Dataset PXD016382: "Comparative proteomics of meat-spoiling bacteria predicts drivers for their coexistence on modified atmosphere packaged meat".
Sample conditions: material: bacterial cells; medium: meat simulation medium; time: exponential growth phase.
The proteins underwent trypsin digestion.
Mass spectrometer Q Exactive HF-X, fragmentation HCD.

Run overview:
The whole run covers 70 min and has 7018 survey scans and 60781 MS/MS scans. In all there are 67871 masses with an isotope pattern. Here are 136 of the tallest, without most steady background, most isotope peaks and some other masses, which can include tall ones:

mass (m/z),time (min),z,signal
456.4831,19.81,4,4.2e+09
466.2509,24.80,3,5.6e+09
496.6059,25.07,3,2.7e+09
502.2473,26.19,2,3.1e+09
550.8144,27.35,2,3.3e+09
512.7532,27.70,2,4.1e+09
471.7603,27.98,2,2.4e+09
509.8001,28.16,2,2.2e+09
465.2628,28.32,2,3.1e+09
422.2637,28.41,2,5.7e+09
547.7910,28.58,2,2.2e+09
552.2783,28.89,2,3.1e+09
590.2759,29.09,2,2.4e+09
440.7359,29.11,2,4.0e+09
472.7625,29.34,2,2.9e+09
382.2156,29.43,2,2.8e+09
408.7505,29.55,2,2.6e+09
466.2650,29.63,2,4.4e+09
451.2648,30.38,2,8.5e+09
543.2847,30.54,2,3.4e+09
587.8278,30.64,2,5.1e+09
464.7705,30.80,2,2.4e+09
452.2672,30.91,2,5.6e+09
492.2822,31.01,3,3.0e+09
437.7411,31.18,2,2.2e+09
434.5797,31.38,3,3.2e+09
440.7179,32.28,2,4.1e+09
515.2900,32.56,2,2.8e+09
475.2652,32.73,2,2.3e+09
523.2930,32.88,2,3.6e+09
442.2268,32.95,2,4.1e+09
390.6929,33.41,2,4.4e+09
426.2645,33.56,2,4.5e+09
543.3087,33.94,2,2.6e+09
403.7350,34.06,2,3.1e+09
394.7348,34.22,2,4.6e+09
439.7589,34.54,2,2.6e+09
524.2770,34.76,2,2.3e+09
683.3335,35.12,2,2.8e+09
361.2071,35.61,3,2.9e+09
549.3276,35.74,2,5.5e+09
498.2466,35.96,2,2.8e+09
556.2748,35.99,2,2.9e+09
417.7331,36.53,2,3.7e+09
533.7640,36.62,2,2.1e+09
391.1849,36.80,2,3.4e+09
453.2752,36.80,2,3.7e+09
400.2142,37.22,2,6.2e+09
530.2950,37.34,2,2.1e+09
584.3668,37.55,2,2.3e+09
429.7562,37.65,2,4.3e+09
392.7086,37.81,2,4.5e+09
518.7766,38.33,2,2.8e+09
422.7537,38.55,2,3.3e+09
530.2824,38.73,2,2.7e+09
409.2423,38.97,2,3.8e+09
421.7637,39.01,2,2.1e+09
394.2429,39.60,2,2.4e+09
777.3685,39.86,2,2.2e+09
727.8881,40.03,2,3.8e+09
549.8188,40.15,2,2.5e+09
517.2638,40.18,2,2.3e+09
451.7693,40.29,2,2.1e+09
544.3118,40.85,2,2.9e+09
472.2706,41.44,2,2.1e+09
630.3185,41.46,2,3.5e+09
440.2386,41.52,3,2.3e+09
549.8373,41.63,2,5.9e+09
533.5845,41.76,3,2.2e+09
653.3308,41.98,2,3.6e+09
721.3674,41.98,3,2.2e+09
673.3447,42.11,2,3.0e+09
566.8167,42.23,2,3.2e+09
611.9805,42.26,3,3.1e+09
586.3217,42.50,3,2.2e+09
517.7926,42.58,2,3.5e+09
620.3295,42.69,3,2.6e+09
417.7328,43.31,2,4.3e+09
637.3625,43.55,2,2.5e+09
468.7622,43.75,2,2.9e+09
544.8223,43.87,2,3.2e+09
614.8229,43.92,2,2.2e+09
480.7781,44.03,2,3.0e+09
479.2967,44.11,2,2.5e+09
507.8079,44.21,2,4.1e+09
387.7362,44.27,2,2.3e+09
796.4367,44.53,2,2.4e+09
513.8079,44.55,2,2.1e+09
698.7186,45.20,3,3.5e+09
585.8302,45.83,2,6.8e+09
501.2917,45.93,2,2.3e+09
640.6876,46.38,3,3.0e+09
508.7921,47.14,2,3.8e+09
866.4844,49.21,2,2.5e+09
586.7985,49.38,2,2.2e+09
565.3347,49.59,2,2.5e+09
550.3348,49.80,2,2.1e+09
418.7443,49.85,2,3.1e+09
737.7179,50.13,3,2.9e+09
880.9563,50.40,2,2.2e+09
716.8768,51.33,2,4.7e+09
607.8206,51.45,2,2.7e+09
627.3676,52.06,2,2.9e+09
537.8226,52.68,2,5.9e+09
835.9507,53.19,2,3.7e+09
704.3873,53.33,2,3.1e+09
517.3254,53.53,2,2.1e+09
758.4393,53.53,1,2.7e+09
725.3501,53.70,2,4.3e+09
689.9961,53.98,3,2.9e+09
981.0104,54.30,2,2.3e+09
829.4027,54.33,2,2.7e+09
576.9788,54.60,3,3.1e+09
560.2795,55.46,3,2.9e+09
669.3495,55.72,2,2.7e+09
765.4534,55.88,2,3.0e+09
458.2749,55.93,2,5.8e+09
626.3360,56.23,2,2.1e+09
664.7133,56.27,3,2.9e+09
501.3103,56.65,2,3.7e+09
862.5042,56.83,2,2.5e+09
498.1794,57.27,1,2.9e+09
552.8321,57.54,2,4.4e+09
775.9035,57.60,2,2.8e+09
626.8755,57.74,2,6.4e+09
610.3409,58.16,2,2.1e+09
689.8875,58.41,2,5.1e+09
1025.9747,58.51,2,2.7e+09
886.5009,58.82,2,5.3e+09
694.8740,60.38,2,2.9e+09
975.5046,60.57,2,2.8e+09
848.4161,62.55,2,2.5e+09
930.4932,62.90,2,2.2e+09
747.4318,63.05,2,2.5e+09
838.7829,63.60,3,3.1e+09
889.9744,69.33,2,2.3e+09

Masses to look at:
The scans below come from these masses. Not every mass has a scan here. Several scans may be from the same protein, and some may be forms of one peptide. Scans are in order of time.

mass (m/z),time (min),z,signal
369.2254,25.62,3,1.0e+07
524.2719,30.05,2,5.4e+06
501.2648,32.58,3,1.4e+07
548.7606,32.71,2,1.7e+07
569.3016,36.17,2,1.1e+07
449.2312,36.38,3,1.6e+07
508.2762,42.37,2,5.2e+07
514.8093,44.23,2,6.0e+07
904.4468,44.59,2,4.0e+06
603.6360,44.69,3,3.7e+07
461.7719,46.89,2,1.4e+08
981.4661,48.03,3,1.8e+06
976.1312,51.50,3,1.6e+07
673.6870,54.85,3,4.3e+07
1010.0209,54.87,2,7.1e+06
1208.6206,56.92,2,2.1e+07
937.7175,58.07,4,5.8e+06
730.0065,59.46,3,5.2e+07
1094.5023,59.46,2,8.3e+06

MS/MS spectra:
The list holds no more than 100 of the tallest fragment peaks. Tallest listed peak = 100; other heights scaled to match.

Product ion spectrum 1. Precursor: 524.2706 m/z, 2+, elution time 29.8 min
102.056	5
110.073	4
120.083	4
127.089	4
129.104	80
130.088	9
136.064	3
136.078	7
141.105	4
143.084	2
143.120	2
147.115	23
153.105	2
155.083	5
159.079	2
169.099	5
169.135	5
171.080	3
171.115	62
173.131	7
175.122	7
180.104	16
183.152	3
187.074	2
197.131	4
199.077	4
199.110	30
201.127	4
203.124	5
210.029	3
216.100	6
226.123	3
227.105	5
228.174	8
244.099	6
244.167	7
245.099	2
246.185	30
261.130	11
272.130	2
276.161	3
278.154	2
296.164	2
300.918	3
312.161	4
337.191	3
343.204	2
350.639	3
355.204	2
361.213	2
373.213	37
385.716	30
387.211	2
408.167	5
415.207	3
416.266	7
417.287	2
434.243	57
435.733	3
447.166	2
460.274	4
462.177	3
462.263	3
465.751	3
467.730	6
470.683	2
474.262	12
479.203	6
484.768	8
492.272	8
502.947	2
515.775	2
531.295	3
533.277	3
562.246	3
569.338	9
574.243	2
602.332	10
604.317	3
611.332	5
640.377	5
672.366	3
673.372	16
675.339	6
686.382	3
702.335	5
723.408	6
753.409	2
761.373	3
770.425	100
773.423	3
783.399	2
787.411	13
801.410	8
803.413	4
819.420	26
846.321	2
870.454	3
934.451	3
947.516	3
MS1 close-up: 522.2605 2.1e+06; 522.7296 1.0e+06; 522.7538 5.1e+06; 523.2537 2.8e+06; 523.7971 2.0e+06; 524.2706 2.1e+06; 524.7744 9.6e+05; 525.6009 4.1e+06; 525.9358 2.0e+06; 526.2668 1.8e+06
Best hit: LM(+15.99)M(+15.99)APVPEK (99%)
From: Branched-chain-amino-acid aminotransferase (KIJ07_06400, A0ABS7V4S2)
Matched peaks:
129.104,y(1)-H2O+
373.213,y(3)+
147.115,y(1)+
787.411,y(7)+
261.130,b(2)+
569.338,y(5)+
130.088,y(1)-NH3+
492.272,p-CH4SO++
479.203,b(4)+
467.730,y(8)++
723.408,y(7)-CH4SO+
675.339,b(6)+
640.377,y(6)+
408.167,b(3)+
611.332,b(6)-CH4SO+
102.056,imm. E
197.131,b(2)-CH4SO+
415.207,b(4)-CH4SO+
276.161,y(2)+
870.454,y(8)-CH4SO+
934.451,y(8)+
355.204,y(3)-H2O+

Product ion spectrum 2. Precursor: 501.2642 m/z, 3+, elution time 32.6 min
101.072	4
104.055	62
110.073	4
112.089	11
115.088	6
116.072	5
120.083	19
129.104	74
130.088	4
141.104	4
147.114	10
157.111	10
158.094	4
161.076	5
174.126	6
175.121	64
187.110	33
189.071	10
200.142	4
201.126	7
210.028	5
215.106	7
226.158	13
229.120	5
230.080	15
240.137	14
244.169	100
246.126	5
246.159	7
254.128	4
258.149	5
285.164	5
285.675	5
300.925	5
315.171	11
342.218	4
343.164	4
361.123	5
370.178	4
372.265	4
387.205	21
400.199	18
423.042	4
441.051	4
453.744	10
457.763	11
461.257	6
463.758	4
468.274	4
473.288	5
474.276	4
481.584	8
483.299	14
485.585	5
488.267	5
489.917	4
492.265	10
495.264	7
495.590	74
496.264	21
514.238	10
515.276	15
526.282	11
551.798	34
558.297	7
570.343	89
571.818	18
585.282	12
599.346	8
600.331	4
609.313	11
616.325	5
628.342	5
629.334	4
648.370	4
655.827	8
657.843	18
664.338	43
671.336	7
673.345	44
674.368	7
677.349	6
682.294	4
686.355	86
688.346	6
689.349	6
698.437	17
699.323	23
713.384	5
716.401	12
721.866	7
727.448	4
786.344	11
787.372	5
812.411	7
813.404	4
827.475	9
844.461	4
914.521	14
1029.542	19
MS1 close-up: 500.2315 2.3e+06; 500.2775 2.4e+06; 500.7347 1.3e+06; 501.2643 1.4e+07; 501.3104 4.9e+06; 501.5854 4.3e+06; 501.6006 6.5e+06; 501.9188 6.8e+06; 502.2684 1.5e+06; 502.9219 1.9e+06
Best hit: RQDGGANLFRPDR (99%)
From: Branched-chain-amino-acid aminotransferase (KIJ07_06400, A0ABS7V4S2)
Matched peaks:
495.590,p-NH3+++
175.121,y(1)+
673.345,y(12)++
664.338,b(12)++
551.798,y(10)++
699.323,b(7)+
387.205,y(3)+
120.083,imm. F
400.199,b(3)+
230.080,internal DGG
585.282,b(6)+
609.313,y(11)++
526.282,y(4)-NH3+
112.089,imm. R-NH3
157.111,y(1)-H2O+
655.827,b(12)-NH3++
495.264,p-H2O+++
558.297,b(10)++
812.411,b(8)+
682.294,b(7)-NH3+
370.178,y(3)-NH3+
158.094,y(1)-NH3+
101.072,imm. Q
Likely interfering peptide: MGGDIDSEKPGQIR, 3+, precursor 501.59. Ions: b(2)+ 189.071, b(4)+ 361.123, y(4)+ 473.288, y(5)+ 570.343, y(6)+ 698.437, y(8)+ 914.521, y(9)+ 1029.542

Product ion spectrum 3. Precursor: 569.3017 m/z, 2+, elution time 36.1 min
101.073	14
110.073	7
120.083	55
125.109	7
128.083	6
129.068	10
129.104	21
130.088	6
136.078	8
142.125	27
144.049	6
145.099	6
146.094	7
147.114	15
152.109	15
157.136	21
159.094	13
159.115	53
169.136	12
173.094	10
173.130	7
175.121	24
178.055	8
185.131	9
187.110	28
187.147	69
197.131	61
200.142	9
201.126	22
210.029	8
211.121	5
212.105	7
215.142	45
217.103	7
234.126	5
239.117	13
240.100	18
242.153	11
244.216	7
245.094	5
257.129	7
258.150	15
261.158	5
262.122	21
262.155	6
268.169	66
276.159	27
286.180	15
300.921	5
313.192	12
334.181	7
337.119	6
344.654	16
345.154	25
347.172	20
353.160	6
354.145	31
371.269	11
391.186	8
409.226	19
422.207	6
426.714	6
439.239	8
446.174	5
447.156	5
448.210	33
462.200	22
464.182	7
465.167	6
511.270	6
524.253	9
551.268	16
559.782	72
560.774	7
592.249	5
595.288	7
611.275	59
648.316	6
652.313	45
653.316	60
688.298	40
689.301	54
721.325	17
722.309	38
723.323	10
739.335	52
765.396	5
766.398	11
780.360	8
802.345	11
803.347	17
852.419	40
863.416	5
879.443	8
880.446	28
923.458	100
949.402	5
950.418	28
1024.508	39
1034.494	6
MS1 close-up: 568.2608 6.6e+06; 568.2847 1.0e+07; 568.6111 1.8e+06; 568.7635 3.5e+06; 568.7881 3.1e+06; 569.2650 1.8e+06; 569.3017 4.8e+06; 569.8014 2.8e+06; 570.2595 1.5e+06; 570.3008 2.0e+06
Best hit: LTAIQYGDEK (99%)
From: Branched-chain-amino-acid aminotransferase (KIJ07_06400, A0ABS7V4S2)
Matched peaks:
923.458,y(8)+
187.147,a(2)+
268.169,b(3)-H2O+
197.131,b(2)-H2O+
611.275,y(5)+
739.335,y(6)+
215.142,b(2)+
852.419,y(7)+
1024.508,y(9)+
722.309,y(6)-NH3+
448.210,y(4)+
276.159,y(2)+
129.104,y(1)-H2O+
721.325,y(6)-H2O+
286.180,b(3)+
258.150,y(2)-H2O+
147.114,y(1)+
101.073,imm. Q
313.192,internal AIQ
136.078,imm. Y
391.186,y(3)+
464.182,internal QYGD
130.088,y(1)-NH3+
465.167,internal YGDE
426.714,y(7)++

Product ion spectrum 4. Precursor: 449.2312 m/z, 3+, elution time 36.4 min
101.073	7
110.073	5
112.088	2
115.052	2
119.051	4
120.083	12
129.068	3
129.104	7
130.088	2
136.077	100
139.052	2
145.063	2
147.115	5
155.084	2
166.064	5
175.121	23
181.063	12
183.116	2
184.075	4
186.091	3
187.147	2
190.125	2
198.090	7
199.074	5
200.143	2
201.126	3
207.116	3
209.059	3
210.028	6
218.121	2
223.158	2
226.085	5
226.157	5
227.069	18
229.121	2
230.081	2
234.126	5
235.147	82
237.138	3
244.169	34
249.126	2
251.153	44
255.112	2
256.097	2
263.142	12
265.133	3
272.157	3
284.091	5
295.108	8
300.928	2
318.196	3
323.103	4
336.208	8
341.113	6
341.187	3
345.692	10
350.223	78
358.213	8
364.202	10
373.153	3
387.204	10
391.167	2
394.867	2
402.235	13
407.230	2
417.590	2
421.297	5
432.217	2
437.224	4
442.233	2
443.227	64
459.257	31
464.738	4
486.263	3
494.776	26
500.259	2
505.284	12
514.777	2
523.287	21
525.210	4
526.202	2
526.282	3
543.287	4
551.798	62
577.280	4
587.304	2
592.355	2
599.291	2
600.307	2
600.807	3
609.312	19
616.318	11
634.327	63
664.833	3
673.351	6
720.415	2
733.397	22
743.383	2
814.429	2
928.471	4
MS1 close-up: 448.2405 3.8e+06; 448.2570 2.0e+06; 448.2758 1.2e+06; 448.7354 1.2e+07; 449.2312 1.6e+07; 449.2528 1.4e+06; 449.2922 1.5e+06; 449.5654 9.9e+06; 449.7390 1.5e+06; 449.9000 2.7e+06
Against scan 2, the neutral mass is about 156.10 Da lighter. The peaks in common include scan 2's y(1)+, y(3)+, y(10)++ and y(11)++.
Best hit: QDGGANLFRPDR (99%)
From: Branched-chain-amino-acid aminotransferase (KIJ07_06400, A0ABS7V4S2)
Matched peaks:
443.227,p-H2O+++
551.798,y(10)++
459.257,y(7)++
494.776,y(8)++
175.121,y(1)+
523.287,y(9)++
609.312,y(11)++
227.069,b(2)-NH3+
402.235,y(6)++
120.083,imm. F
387.204,y(3)+
345.692,y(5)++
101.073,a(1)+
673.351,y(5)-NH3+
341.113,b(4)-NH3+
284.091,b(3)-NH3+
226.085,b(2)-H2O+
577.280,b(11)-H2O++
525.210,b(6)-H2O+
543.287,y(10)-NH3++
526.282,y(4)-NH3+
186.091,internal GGA
486.263,y(8)-NH3++
272.157,y(4)++
600.807,y(11)-H2O++ 13C
600.307,y(11)-H2O++
514.777,y(9)-NH3++
112.088,imm. R-NH3
230.081,internal DGG
Likely interfering peptide: YVEFNPK, 2+, precursor 448.74. Ions: y(1)+ 147.115, y(2)+ 244.169, b(2)+ 263.142, y(3)+ 358.213, y(4)+ 505.284, y(5)+ 634.327, y(6)+ 733.397

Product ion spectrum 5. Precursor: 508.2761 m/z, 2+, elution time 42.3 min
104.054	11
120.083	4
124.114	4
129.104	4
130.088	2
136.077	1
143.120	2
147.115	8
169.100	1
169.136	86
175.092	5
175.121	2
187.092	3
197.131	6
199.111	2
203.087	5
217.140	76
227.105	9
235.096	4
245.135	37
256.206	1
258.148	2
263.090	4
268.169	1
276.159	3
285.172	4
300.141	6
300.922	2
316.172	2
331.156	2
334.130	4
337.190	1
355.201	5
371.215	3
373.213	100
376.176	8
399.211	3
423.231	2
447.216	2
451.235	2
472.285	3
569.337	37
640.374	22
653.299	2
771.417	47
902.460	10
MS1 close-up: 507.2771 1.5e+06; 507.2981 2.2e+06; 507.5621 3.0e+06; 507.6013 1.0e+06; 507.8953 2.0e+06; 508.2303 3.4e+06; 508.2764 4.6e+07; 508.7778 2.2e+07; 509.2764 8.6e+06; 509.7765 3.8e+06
Relative to scan 1, this peptide measures about 31.99 Da lighter. Shared peaks include that scan's y(1)+, y(2)+, y(3)+, y(5)+ and y(6)+. Moved by the same mass: scan 1's b(3)+ to 376.176, b(4)+ to 447.216, y(8)+ to 902.460.
Best hit: LMMAPVPEK (99%)
From: Branched-chain-amino-acid aminotransferase (KIJ07_06400, A0ABS7V4S2)
Matched peaks:
373.213,y(3)+
169.136,internal PV-CO
217.140,a(2)+
771.417,y(7)+
569.337,y(5)+
245.135,b(2)+
640.374,y(6)+
104.054,imm. M
902.460,y(8)+
227.105,internal PE
147.115,y(1)+
376.176,b(3)+
197.131,internal PV
300.141,internal MAP
355.201,y(3)-H2O+
175.092,internal MA-CO
203.087,internal MA
129.104,y(1)-H2O+
263.090,internal MM
285.172,y(5)++
235.096,internal MM-CO
334.130,internal MMA
399.211,internal MAPV
276.159,y(2)+
472.285,y(4)+
130.088,y(1)-NH3+
199.111,internal PE-CO
447.216,b(4)+
258.148,y(2)-H2O+
423.231,internal PVPE
169.100,internal AP
268.169,internal APV

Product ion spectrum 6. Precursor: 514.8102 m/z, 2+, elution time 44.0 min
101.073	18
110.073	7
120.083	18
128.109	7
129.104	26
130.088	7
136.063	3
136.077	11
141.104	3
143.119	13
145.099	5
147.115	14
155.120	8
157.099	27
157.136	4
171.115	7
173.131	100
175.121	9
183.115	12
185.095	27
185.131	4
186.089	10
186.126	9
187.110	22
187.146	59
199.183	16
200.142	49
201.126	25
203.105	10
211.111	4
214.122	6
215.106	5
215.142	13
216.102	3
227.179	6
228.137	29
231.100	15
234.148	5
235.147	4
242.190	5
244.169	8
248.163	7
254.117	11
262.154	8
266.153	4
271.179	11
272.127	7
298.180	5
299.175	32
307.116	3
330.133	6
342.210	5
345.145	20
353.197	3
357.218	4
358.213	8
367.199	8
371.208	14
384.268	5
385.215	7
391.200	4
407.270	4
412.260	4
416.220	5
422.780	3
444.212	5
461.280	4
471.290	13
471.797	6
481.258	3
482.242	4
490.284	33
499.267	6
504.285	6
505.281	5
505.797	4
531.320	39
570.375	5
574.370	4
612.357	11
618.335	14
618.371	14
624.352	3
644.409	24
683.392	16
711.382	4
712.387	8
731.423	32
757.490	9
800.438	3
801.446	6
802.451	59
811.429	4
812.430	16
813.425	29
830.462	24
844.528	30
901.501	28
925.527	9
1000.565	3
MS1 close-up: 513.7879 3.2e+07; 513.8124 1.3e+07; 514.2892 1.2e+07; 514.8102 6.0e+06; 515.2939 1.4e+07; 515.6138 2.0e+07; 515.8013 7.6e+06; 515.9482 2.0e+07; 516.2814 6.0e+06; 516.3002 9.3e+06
Best hit: SPSILPSVTK (99%)
From: Branched-chain-amino-acid aminotransferase (KIJ07_06400, A0ABS7V4S2)
Matched peaks:
531.320,y(5)+
844.528,y(8)+
157.099,a(2)+
185.095,b(2)+
129.104,y(1)-H2O+
644.409,y(6)+
147.115,y(1)+
471.290,y(9)++
254.117,b(3)-H2O+
757.490,y(7)+
367.199,b(4)-H2O+
385.215,b(4)+
272.127,b(3)+
130.088,y(1)-NH3+
248.163,y(2)+
357.218,a(4)+
Likely interfering peptide: TVTENVAFALQHSK, 3+, precursor 515.61. Ions: b(2)+ 201.126, y(2)+ 234.148, y(3)+ 371.208, y(4)+ 499.267, y(5)+ 612.357, y(6)+ 683.392, y(7)+ 830.462, y(8)+ 901.501, y(9)+ 1000.565

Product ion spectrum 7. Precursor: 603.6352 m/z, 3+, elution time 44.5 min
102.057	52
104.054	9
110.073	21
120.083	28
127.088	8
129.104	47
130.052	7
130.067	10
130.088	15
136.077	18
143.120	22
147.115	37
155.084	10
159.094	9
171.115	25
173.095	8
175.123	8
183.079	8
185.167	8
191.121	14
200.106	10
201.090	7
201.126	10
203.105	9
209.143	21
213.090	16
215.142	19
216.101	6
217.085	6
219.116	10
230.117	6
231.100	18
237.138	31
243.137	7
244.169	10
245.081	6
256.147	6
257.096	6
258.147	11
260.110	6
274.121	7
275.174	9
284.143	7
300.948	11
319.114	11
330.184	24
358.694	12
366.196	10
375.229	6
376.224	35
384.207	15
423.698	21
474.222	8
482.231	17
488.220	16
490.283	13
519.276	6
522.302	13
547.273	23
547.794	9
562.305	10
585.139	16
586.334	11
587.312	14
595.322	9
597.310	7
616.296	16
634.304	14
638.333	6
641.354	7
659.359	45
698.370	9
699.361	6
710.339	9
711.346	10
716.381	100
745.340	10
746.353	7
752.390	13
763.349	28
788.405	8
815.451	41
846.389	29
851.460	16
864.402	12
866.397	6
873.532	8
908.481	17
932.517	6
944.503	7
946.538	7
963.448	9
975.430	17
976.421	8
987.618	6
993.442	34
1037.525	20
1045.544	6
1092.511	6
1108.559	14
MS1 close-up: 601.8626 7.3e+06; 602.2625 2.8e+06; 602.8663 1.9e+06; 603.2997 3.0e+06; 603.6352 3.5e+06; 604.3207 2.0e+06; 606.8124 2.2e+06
Best hit: HVFYSETEVGPWTQK with an M+1 precursor (99%)
From: Branched-chain-amino-acid aminotransferase (KIJ07_06400, A0ABS7V4S2)
Matched peaks:
716.381,y(6)+
102.057,imm. E
129.104,y(1)-H2O+
659.359,y(5)+
815.451,y(7)+
147.115,y(1)+
376.224,y(3)+
993.442,b(8)+
237.138,b(2)+
846.389,b(7)-H2O+
763.349,b(6)+
120.083,imm. F
330.184,y(5)++
547.273,b(4)+
209.143,a(2)+
423.698,b(7)-H2O++
110.073,imm. H
136.077,imm. Y
231.100,internal ET
975.430,b(8)-H2O+
488.220,b(8)-H2O++
213.090,internal ET-H2O
616.296,b(5)-H2O+
384.207,b(3)+
130.088,y(1)-NH3+
634.304,b(5)+
358.694,y(6)++
864.402,b(7)+
258.147,y(2)-NH3+
562.305,y(4)+
366.196,b(3)-H2O+
745.340,b(6)-H2O+
155.084,internal GP
275.174,y(2)+
159.094,imm. W
698.370,y(6)-H2O+
203.105,internal ET-CO
127.088,internal GP-CO
944.503,y(8)+
284.143,internal PW
641.354,y(5)-H2O+
256.147,internal PW-CO
1045.544,y(9)+
519.276,a(4)+
230.117,internal TQ
1092.511,b(9)+
217.085,internal SE
699.361,y(6)-NH3+

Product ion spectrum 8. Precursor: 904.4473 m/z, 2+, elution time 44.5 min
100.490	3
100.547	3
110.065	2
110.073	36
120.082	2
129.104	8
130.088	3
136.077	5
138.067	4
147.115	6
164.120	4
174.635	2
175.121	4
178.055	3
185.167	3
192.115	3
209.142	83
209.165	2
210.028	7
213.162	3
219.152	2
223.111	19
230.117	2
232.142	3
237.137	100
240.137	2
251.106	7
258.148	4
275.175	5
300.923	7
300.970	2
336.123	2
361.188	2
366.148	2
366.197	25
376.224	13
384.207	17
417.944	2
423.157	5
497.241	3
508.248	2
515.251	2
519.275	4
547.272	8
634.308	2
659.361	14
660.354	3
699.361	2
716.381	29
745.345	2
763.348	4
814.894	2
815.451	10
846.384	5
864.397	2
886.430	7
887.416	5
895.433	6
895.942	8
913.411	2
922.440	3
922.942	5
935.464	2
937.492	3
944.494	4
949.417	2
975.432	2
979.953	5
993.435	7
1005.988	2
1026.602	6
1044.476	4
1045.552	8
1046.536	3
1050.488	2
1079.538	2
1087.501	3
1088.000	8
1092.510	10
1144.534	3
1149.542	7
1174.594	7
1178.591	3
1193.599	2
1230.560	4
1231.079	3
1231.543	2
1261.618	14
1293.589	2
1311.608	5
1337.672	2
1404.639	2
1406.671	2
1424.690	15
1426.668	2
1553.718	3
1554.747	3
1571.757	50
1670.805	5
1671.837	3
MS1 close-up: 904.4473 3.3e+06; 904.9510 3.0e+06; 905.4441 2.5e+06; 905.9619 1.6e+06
Best hit: HVFYSETEVGPWTQK (99%)
From: Branched-chain-amino-acid aminotransferase (KIJ07_06400, A0ABS7V4S2)
Matched peaks:
237.137,b(2)+
209.142,a(2)+
1571.757,y(13)+
110.073,imm. H
716.381,y(6)+
366.197,b(3)-H2O+
223.111,internal YS-CO
384.207,b(3)+
1424.690,y(12)+
1261.618,y(11)+
659.361,y(5)+
376.224,y(3)+
1092.510,b(9)+
815.451,y(7)+
895.942,p-NH3++
547.272,b(4)+
1045.552,y(9)+
129.104,y(1)-H2O+
1149.542,b(10)+
993.435,b(8)+
251.106,internal YS
1174.594,y(10)+
895.433,p-H2O++
147.115,y(1)+
136.077,imm. Y
275.175,y(2)+
1670.805,y(14)+
846.384,b(7)-H2O+
258.148,y(2)-NH3+
763.348,b(6)+
519.275,a(4)+
944.494,y(8)+
130.088,y(1)-NH3+
1554.747,y(13)-NH3+
634.308,b(5)+
864.397,b(7)+
975.432,b(8)-H2O+
745.345,b(6)-H2O+
120.082,imm. F
1406.671,y(12)-H2O+
230.117,internal TQ
699.361,y(6)-NH3+

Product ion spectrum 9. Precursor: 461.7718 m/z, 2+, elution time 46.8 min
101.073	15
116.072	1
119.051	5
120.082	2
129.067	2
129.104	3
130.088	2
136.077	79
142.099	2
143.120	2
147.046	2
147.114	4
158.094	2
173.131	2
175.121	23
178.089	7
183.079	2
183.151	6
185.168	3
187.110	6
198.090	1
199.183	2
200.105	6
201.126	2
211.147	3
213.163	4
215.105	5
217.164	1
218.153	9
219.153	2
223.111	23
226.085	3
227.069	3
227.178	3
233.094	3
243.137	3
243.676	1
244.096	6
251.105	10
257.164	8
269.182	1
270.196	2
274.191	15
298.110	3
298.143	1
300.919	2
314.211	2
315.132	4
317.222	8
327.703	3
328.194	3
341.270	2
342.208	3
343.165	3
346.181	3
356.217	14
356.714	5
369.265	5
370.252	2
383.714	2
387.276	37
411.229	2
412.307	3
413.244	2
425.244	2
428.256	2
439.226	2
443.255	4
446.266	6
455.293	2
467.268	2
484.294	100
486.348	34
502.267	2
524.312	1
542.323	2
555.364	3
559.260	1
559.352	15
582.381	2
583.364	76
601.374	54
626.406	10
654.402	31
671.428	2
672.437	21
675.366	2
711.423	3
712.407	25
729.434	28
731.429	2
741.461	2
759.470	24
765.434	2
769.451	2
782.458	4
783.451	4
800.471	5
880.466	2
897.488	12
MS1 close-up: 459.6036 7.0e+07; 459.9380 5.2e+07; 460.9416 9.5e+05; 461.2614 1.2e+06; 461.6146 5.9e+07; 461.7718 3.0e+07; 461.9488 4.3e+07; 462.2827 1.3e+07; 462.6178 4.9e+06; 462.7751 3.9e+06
Best hit: YSLLEVAK (99%)
From: Branched-chain-amino-acid aminotransferase (KIJ07_06400, A0ABS7V4S2)
Matched peaks:
136.077,imm. Y
759.470,y(7)+
223.111,a(2)+
672.437,y(6)+
559.352,y(5)+
251.105,b(2)+
218.153,y(2)+
317.222,y(3)+
446.266,y(4)+
147.114,y(1)+
443.255,internal SLLE
346.181,b(3)-H2O+
342.208,internal LEV
233.094,b(2)-H2O+
129.104,y(1)-H2O+
201.126,y(2)-NH3+
130.088,y(1)-NH3+
542.323,y(5)-NH3+
413.244,internal LEVA
314.211,internal SLL
428.256,y(4)-H2O+
741.461,y(7)-H2O+
455.293,internal LLEV

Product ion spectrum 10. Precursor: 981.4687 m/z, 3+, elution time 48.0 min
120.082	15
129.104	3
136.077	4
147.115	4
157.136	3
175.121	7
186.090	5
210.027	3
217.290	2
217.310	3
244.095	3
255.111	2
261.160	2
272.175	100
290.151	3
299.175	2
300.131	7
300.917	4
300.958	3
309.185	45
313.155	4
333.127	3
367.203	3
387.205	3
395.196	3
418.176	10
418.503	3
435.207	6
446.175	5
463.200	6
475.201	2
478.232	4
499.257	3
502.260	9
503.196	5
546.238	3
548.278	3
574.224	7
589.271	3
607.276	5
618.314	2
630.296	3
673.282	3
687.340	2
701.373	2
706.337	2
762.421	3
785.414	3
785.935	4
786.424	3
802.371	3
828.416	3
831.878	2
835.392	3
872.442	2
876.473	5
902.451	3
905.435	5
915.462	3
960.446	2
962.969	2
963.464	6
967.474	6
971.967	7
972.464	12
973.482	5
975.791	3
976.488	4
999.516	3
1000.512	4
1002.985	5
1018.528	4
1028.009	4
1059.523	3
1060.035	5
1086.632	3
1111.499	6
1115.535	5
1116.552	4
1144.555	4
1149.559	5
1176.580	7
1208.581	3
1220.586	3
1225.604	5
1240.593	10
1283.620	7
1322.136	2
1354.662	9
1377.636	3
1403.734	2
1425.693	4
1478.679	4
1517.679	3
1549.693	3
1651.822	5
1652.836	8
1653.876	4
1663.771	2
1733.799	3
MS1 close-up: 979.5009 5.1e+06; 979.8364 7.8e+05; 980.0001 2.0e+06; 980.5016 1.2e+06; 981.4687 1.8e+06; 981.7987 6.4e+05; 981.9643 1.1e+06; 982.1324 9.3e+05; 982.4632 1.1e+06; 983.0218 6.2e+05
Best hit: AGGNYGASM(+15.99)LAGDQAHAAGYSDVVYLDPR (90%)
From: Branched-chain-amino-acid aminotransferase (KIJ07_06400, A0ABS7V4S2)
Matched peaks:
272.175,y(2)+
1240.593,y(24)++
1354.662,y(12)+
1176.580,y(22)++
175.121,y(1)+
1283.620,y(11)+
300.131,b(4)+
574.224,b(7)-NH3+
463.200,b(5)+
435.207,a(5)+
967.474,y(18)++
446.175,b(5)-NH3+
186.090,b(3)+
503.196,b(6)-NH3+
1002.985,y(19)++
1425.693,y(13)+
1144.555,y(22)-CH4SO++
136.077,imm. Y
244.095,internal AGD
1059.523,y(20)++
387.205,y(3)+
975.791,p-NH3+++
1208.581,y(10)-H2O+
762.421,y(6)+
1517.679,b(16)+
872.442,y(16)-H2O++
1322.136,y(25)++

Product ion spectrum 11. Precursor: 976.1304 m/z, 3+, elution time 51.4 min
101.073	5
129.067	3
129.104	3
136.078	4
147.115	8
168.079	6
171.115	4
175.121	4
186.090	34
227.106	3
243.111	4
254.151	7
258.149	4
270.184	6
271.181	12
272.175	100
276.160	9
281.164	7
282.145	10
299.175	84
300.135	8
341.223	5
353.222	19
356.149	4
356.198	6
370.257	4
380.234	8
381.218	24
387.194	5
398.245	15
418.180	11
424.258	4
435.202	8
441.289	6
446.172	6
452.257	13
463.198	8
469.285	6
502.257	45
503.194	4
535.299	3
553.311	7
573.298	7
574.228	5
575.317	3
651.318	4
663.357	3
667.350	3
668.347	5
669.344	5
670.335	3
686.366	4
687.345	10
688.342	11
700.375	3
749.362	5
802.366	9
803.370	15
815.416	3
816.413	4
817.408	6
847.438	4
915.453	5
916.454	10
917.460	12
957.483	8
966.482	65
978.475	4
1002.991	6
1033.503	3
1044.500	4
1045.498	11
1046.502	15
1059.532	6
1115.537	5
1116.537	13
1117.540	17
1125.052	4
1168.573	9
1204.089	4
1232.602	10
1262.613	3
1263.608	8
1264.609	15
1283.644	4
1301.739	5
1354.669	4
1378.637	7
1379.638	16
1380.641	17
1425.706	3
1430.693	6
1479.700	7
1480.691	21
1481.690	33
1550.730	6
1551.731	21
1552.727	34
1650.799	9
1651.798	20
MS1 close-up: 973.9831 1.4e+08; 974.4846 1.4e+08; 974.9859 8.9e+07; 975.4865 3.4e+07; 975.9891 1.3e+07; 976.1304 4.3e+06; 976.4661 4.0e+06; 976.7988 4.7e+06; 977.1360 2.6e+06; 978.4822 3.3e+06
Compared with scan 10, the neutral mass is about 16.01 Da lighter. The peaks in common include scan 10's b(5)+, y(1)+, y(2)+, y(11)+, y(12)+, y(13)+, y(19)++ and y(20)++. Moved by the same mass, divided by the ion's charge: scan 10's y(22)++ to 1168.573, y(24)++ to 1232.602.
Best hit: AGGNYGASMLAGDQAHAAGYSDVVYLDPR (99%)
From: Branched-chain-amino-acid aminotransferase (KIJ07_06400, A0ABS7V4S2)
Matched peaks:
272.175,y(2)+
186.090,b(3)+
1116.537,y(21)-NH3++
1232.602,y(24)++
1168.573,y(22)++
463.198,b(5)+
300.135,b(4)+
435.202,a(5)+
1002.991,y(19)++
1059.532,y(20)++
446.172,b(5)-NH3+
817.408,y(15)++
168.079,b(3)-H2O+
101.073,a(2)+
574.228,b(7)-NH3+
1283.644,y(11)+
1125.052,y(21)++
503.194,b(6)-NH3+
1204.089,y(23)++
175.121,y(1)+
136.078,imm. Y
1354.669,y(12)+
663.357,y(5)+
129.067,b(2)+
1425.706,y(13)+

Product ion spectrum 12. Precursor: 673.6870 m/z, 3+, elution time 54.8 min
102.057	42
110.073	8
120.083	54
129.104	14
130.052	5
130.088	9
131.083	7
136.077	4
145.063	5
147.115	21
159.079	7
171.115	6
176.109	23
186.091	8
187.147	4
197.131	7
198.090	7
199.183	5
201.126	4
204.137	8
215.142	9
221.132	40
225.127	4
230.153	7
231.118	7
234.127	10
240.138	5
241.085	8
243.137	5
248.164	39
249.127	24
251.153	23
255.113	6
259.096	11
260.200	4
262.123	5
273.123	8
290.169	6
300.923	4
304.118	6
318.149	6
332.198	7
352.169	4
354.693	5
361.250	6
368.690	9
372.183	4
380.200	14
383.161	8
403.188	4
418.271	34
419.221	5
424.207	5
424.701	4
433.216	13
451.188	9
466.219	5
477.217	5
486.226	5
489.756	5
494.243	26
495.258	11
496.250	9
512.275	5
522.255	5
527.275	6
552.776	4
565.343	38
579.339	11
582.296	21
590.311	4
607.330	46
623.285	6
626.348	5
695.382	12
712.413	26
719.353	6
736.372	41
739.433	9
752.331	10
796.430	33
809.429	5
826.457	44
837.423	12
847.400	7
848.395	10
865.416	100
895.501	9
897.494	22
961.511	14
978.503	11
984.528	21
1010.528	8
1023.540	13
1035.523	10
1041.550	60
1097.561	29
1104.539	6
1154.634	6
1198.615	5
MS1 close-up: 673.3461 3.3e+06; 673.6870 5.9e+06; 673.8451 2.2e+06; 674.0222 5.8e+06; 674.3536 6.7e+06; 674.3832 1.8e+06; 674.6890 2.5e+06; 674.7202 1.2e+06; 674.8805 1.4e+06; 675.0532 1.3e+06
Best hit: LHENIEELGSANFFGITK (99%)
From: Branched-chain-amino-acid aminotransferase (KIJ07_06400, A0ABS7V4S2)
Matched peaks:
865.416,b(7)+
1041.550,y(10)+
120.083,imm. F
607.330,b(5)+
826.457,y(7)+
102.057,imm. E
736.372,b(6)+
248.164,y(2)+
565.343,y(5)+
418.271,y(4)+
494.243,b(4)+
712.413,y(6)+
251.153,b(2)+
897.494,y(8)+
147.115,y(1)+
984.528,y(9)+
129.104,y(1)-H2O+
380.200,b(3)+
1023.540,y(10)-H2O+
433.216,b(7)++
695.382,y(6)-NH3+
837.423,a(7)+
978.503,b(8)+
259.096,internal EE
1035.523,b(9)+
848.395,b(7)-NH3+
234.127,internal NF-CO
368.690,b(6)++
215.142,internal IT
130.088,y(1)-NH3+
110.073,imm. H
241.085,internal EE-H2O
273.123,internal SAN
186.091,internal AN
847.400,b(7)-H2O+
131.083,internal SA-CO
197.131,internal IT-H2O
230.153,y(2)-H2O+
159.079,internal SA
1154.634,y(11)+
361.250,y(3)+
171.115,internal LG
1104.539,b(10)-H2O+
255.113,internal SAN-H2O
512.275,y(10)-H2O++
243.137,internal IE
145.063,internal GS
809.429,y(7)-NH3+
486.226,internal ENIE
262.123,internal NF
424.207,b(7)-H2O++
477.217,b(4)-NH3+
489.756,b(8)++
201.126,y(4)-NH3++
552.776,b(10)-H2O++
424.701,b(7)-NH3++
187.147,internal IT-CO
352.169,internal FFG
225.127,internal IE-H2O
372.183,internal IEE
Likely interfering peptide: FTSDVTLSYQGK, 2+, precursor 673.34. Ions: y(2)+ 204.137, b(2)+ 249.127, y(3)+ 332.198, b(4)+ 451.188, y(5)+ 582.296, y(7)+ 796.430, y(8)+ 895.501, y(9)+ 1010.528, y(10)+ 1097.561, y(11)+ 1198.615

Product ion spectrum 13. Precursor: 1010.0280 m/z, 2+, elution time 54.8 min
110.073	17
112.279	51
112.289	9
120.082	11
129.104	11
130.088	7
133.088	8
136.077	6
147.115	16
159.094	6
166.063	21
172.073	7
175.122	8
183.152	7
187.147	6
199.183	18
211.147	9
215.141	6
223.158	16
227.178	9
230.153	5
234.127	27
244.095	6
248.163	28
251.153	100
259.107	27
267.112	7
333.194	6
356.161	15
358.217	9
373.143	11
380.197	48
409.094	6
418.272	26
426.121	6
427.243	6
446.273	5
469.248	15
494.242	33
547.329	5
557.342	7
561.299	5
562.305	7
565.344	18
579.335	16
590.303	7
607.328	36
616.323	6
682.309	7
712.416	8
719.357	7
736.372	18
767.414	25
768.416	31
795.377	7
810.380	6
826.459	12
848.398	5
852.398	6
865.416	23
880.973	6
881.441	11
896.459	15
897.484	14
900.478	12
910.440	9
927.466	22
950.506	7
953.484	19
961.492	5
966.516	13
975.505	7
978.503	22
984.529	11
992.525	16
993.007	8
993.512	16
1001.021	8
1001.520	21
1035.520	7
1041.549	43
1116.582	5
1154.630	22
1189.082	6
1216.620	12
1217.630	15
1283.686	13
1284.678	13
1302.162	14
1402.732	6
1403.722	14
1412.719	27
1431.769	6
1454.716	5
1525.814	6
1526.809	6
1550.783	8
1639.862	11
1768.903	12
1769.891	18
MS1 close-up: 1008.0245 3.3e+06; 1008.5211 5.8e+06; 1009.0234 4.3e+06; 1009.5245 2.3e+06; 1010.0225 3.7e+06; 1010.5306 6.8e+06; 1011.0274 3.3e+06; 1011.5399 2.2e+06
The same neutral mass as scan 12, in a different charge state and at about the same time. Shared peaks include scan 12's y(2)+, y(4)+, y(5)+, y(6)+, y(7)+, y(9)+, y(10)+ and y(11)+.
Best hit: LHENIEELGSANFFGITK (99%)
From: Branched-chain-amino-acid aminotransferase (KIJ07_06400, A0ABS7V4S2)
Matched peaks:
251.153,b(2)+
380.197,b(3)+
1041.549,y(10)+
607.328,b(5)+
494.242,b(4)+
248.163,y(2)+
1412.719,y(13)+
418.272,y(4)+
865.416,b(7)+
978.503,b(8)+
1154.630,y(11)+
1001.520,p-NH3++
953.484,y(17)++
565.344,y(5)+
736.372,b(6)+
110.073,imm. H
223.158,a(2)+
579.335,a(5)+
147.115,y(1)+
1284.678,y(12)+ 13C
1283.686,y(12)+
966.516,y(9)-H2O+
826.459,y(7)+
1768.903,y(16)+
120.082,imm. F
984.529,y(9)+
1639.862,y(15)+
129.104,y(1)-H2O+
712.416,y(6)+
1001.021,p-H2O++
1035.520,b(9)+
267.112,internal HE
590.303,b(5)-NH3+
950.506,a(8)+
130.088,y(1)-NH3+
215.141,internal IT
244.095,internal EN
1526.809,y(14)+ 13C
1525.814,y(14)+
187.147,internal IT-CO
230.153,y(2)-H2O+
547.329,y(5)-H2O+
848.398,b(7)-NH3+
1454.716,b(13)+

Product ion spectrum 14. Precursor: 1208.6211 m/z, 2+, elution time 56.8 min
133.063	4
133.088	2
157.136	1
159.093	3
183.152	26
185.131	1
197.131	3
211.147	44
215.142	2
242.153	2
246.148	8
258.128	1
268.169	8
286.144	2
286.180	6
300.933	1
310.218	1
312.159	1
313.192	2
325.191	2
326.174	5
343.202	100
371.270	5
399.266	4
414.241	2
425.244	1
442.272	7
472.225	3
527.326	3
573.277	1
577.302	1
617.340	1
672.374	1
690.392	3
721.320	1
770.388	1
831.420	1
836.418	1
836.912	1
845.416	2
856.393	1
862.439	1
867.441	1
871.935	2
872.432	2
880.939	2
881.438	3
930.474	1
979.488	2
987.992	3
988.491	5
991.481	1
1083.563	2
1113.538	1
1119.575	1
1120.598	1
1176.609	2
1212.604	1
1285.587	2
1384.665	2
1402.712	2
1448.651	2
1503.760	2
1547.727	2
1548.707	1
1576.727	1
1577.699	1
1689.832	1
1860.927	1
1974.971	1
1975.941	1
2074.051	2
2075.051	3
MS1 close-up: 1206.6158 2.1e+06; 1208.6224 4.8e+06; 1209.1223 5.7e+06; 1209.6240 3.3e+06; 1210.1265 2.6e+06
Best hit: LTAIQYGDEKGPETWAVDVPLN (99%)
From: Branched-chain-amino-acid aminotransferase (KIJ07_06400, A0ABS7V4S2)
Matched peaks:
343.202,y(3)+
211.147,internal PL
183.152,internal PL-CO
268.169,b(3)-H2O+
246.148,y(2)+
442.272,y(4)+
286.180,b(3)+
988.491,b(18)++ 13C
326.174,y(3)-NH3+
371.270,a(4)+
399.266,b(4)+
133.063,y(1)+
527.326,b(5)+
197.131,b(2)-H2O+
987.992,b(18)++
690.392,b(6)+
159.093,imm. W
472.225,internal WAVD
881.438,b(16)++ 13C
2075.051,b(19)+ 13C
242.153,internal IQ
872.432,b(16)-NH3++
880.939,b(16)++
414.241,internal TAIQ
845.416,b(15)++
286.144,internal AVD
871.935,b(16)-H2O++
313.192,internal AIQ
1402.712,b(13)+
325.191,y(3)-H2O+
1176.609,b(11)+
215.142,b(2)+
1503.760,b(14)+
2074.051,b(19)+
991.481,b(9)+
862.439,b(8)+
836.912,b(15)-NH3++
1119.575,b(10)+
312.159,internal DVP
157.136,internal AI-CO
185.131,internal AI
1974.971,b(18)+
1689.832,b(15)+
930.474,b(17)++
836.418,b(15)-H2O++
258.128,internal WA
310.218,internal VPL
425.244,y(4)-NH3+
672.374,b(6)-H2O+

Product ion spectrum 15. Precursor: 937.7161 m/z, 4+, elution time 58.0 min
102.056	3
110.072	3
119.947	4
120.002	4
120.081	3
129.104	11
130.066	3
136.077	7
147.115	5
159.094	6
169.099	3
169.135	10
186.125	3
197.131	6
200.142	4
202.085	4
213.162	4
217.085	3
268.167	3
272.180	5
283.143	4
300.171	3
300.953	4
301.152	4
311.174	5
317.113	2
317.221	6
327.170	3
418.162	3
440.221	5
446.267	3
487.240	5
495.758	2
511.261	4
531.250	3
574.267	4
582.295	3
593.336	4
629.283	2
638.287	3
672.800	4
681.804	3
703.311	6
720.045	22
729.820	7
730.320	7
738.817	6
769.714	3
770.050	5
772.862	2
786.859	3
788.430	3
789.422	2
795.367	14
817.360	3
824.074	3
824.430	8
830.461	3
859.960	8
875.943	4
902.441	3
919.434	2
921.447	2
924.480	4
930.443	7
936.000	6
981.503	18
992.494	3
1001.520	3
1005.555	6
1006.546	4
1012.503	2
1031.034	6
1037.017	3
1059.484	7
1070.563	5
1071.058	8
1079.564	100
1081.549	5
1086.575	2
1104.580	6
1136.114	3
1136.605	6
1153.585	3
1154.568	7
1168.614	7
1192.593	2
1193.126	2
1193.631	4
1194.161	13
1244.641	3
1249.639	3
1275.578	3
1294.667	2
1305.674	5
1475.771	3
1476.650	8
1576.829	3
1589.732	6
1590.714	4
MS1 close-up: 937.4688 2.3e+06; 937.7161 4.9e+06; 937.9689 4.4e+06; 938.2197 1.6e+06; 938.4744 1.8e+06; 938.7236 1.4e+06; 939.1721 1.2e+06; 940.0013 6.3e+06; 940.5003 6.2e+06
Best hit: DGKWSEGGLETDSNIPVNEAATGLHYGQNIFEGLK with an M+1 precursor (99%)
From: Branched-chain-amino-acid aminotransferase (KIJ07_06400, A0ABS7V4S2)
Matched peaks:
1079.564,y(20)++
720.045,y(20)+++
981.503,y(18)++
795.367,b(15)++
129.104,y(1)-H2O+
169.135,internal PV-CO
1071.058,y(20)-NH3++
859.960,y(16)++
1476.650,b(14)+
824.430,y(15)++
730.320,b(14)-NH3++
729.820,b(14)-H2O++
1168.614,y(10)+
136.077,imm. Y
1059.484,b(10)+
930.443,b(9)+
1005.555,y(9)+
1589.732,b(15)+
159.094,imm. W
317.221,y(3)+
197.131,internal PV
738.817,b(14)++
703.311,b(6)+
1031.034,y(19)++
1070.563,y(20)-H2O++
311.174,internal PVN
487.240,b(4)+
1305.674,y(11)+
440.221,internal PVNE
147.115,y(1)+
1193.631,y(22)++ 13C
924.480,y(17)++
202.085,internal SN
283.143,b(3)-H2O+
301.152,b(3)+
593.336,y(5)+
574.267,b(5)+
511.261,internal PVNEA
672.800,b(13)-H2O++
1136.114,y(21)++
217.085,internal SE
681.804,b(13)++
446.267,y(4)+
817.360,b(8)+
186.125,internal GK
1475.771,y(13)+
120.081,imm. F
582.295,internal PVNEAA
1275.578,b(12)+
786.859,b(15)-NH3++
1576.829,y(14)+
638.287,b(12)++
110.072,imm. H
102.056,imm. E
418.162,internal TDSN
1193.126,y(22)++
317.113,internal DSN
629.283,b(12)-H2O++

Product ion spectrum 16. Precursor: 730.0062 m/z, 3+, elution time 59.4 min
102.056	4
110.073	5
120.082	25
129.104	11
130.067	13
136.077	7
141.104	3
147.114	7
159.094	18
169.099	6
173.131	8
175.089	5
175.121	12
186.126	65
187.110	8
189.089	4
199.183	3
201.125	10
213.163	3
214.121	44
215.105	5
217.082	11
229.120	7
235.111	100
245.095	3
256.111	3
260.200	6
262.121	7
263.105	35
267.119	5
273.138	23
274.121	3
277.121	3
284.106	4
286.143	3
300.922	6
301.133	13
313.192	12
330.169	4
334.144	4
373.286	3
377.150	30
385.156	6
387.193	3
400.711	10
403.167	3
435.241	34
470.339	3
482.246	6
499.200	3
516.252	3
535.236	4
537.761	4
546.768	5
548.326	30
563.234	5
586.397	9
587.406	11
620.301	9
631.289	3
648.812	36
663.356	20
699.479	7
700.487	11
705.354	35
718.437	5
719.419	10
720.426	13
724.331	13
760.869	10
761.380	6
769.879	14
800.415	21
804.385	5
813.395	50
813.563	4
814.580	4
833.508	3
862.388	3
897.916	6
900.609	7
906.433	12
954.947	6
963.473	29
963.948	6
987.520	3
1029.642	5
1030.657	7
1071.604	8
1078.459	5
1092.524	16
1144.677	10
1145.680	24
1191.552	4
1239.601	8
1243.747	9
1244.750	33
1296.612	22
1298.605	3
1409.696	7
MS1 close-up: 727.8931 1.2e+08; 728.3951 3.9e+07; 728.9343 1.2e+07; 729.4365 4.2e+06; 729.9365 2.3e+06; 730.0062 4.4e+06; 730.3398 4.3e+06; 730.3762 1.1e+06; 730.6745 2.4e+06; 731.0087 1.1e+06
Best hit: DFNWSELGFEYHDLPYR (99%)
From: Branched-chain-amino-acid aminotransferase (KIJ07_06400, A0ABS7V4S2)
Matched peaks:
235.111,a(2)+
813.395,y(13)++
648.812,y(10)++
705.354,y(11)++
263.105,b(2)+
435.241,y(3)+
377.150,b(3)+
548.326,y(4)+
963.473,y(7)+
120.082,imm. F
273.138,internal NW-CO
1296.612,y(10)+
800.415,y(6)+
663.356,y(5)+
159.094,imm. W
1092.524,y(8)+
769.879,y(12)++
301.133,internal NW
724.331,p-NH3+++
175.121,y(1)+
906.433,y(14)++
400.711,y(6)++
760.869,y(12)-H2O++
201.125,internal DL-CO
620.301,y(9)++
1239.601,y(9)+
136.077,imm. Y
262.121,internal FN
229.120,internal DL
1409.696,y(11)+
385.156,internal WSE-H2O
954.947,y(15)-NH3++
482.246,y(7)++
897.916,y(14)-NH3++
110.073,imm. H
804.385,y(13)-H2O++
546.768,y(8)++
563.234,b(4)+
330.169,internal SEL
535.236,a(4)+
537.761,y(8)-H2O++
334.144,internal GFE
102.056,imm. E
277.121,internal FE
245.095,b(2)-H2O+
403.167,internal WSE
256.111,internal WS-H2O
274.121,internal WS
387.193,internal SELG
516.252,internal WSEL

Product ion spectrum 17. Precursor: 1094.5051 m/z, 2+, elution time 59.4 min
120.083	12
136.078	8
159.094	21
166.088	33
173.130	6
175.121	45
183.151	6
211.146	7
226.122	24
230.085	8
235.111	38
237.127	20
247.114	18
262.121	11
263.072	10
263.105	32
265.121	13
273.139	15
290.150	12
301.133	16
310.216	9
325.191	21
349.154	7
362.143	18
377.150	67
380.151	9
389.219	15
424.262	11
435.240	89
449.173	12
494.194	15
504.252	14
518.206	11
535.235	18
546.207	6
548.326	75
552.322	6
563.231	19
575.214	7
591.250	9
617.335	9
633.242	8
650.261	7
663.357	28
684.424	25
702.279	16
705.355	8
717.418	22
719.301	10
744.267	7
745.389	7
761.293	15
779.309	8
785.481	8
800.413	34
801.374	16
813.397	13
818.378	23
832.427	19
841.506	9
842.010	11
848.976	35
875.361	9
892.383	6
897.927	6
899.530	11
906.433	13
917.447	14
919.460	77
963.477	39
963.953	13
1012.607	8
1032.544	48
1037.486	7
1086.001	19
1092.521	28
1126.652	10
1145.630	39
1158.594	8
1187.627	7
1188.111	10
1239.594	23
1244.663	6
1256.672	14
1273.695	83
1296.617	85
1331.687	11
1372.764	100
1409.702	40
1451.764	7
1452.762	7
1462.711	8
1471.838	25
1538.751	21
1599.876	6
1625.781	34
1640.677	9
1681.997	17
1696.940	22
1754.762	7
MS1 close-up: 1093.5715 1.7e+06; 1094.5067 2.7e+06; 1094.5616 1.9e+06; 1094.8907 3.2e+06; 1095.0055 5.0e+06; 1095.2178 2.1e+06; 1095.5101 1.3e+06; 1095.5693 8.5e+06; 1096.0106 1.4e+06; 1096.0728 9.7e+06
The same neutral mass as scan 16, in a different charge state and at about the same time. The peaks in common include scan 16's y(7)+, y(8)+, y(9)+, y(10)+, y(11)+, y(11)++, y(13)++ and y(14)++.
Best hit: DFNWSELGFEYHDLPYR (99%)
From: Branched-chain-amino-acid aminotransferase (KIJ07_06400, A0ABS7V4S2)
Matched peaks:
435.240,y(3)+
1296.617,y(10)+
548.326,y(4)+
377.150,b(3)+
175.121,y(1)+
1409.702,y(11)+
963.477,y(7)+
235.111,a(2)+
800.413,y(6)+
1625.781,y(13)+
263.105,b(2)+
1092.521,y(8)+
663.357,y(5)+
1239.594,y(9)+
159.094,imm. W
1538.751,y(12)+
563.231,b(4)+
1086.001,p-NH3++
535.235,a(4)+
301.133,internal NW
273.139,internal NW-CO
761.293,b(6)-H2O+
813.397,y(13)++
906.433,y(14)++
120.083,imm. F
262.121,internal FN
1640.677,b(13)+
875.361,b(7)-NH3+
136.078,imm. Y
779.309,b(6)+
633.242,b(5)-NH3+
705.355,y(11)++
211.146,internal LP
650.261,b(5)+
349.154,a(3)+
546.207,b(4)-NH3+
897.927,y(14)-NH3++
183.151,internal LP-CO

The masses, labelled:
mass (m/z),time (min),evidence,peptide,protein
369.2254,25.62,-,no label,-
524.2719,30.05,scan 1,LM(+15.99)M(+15.99)APVPEK,Branched-chain-amino-acid aminotransferase (A0ABS7V4S2)
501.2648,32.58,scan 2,RQDGGANLFRPDR,Branched-chain-amino-acid aminotransferase (A0ABS7V4S2)
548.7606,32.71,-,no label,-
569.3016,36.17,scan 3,LTAIQYGDEK,Branched-chain-amino-acid aminotransferase (A0ABS7V4S2)
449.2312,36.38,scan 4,QDGGANLFRPDR,Branched-chain-amino-acid aminotransferase (A0ABS7V4S2)
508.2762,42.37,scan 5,LMMAPVPEK,Branched-chain-amino-acid aminotransferase (A0ABS7V4S2)
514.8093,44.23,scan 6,SPSILPSVTK,Branched-chain-amino-acid aminotransferase (A0ABS7V4S2)
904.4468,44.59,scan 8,HVFYSETEVGPWTQK,Branched-chain-amino-acid aminotransferase (A0ABS7V4S2)
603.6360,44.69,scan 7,HVFYSETEVGPWTQK with an M+1 precursor,Branched-chain-amino-acid aminotransferase (A0ABS7V4S2)
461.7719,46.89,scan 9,YSLLEVAK,Branched-chain-amino-acid aminotransferase (A0ABS7V4S2)
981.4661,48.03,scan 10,AGGNYGASM(+15.99)LAGDQAHAAGYSDVVYLDPR,Branched-chain-amino-acid aminotransferase (A0ABS7V4S2)
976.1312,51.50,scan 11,AGGNYGASMLAGDQAHAAGYSDVVYLDPR,Branched-chain-amino-acid aminotransferase (A0ABS7V4S2)
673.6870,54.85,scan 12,LHENIEELGSANFFGITK,Branched-chain-amino-acid aminotransferase (A0ABS7V4S2)
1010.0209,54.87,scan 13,LHENIEELGSANFFGITK,Branched-chain-amino-acid aminotransferase (A0ABS7V4S2)
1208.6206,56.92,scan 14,LTAIQYGDEKGPETWAVDVPLN,Branched-chain-amino-acid aminotransferase (A0ABS7V4S2)
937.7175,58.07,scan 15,DGKWSEGGLETDSNIPVNEAATGLHYGQNIFEGLK with an M+1 precursor,Branched-chain-amino-acid aminotransferase (A0ABS7V4S2)
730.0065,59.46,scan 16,DFNWSELGFEYHDLPYR,Branched-chain-amino-acid aminotransferase (A0ABS7V4S2)
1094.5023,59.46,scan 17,DFNWSELGFEYHDLPYR,Branched-chain-amino-acid aminotransferase (A0ABS7V4S2)

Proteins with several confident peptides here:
- Scans 1, 2, 3, 4, 5, 6, 7, 8, 9, 10, 11, 12, 13, 14, 15, 16 and 17: 12 peptides of Branched-chain-amino-acid aminotransferase (KIJ07_06400, A0ABS7V4S2). These scans cover residues 10-26, 33-67, 71-83, 95-103, 190-236, 245-262, 306-320 and 325-346 of its 346 residues.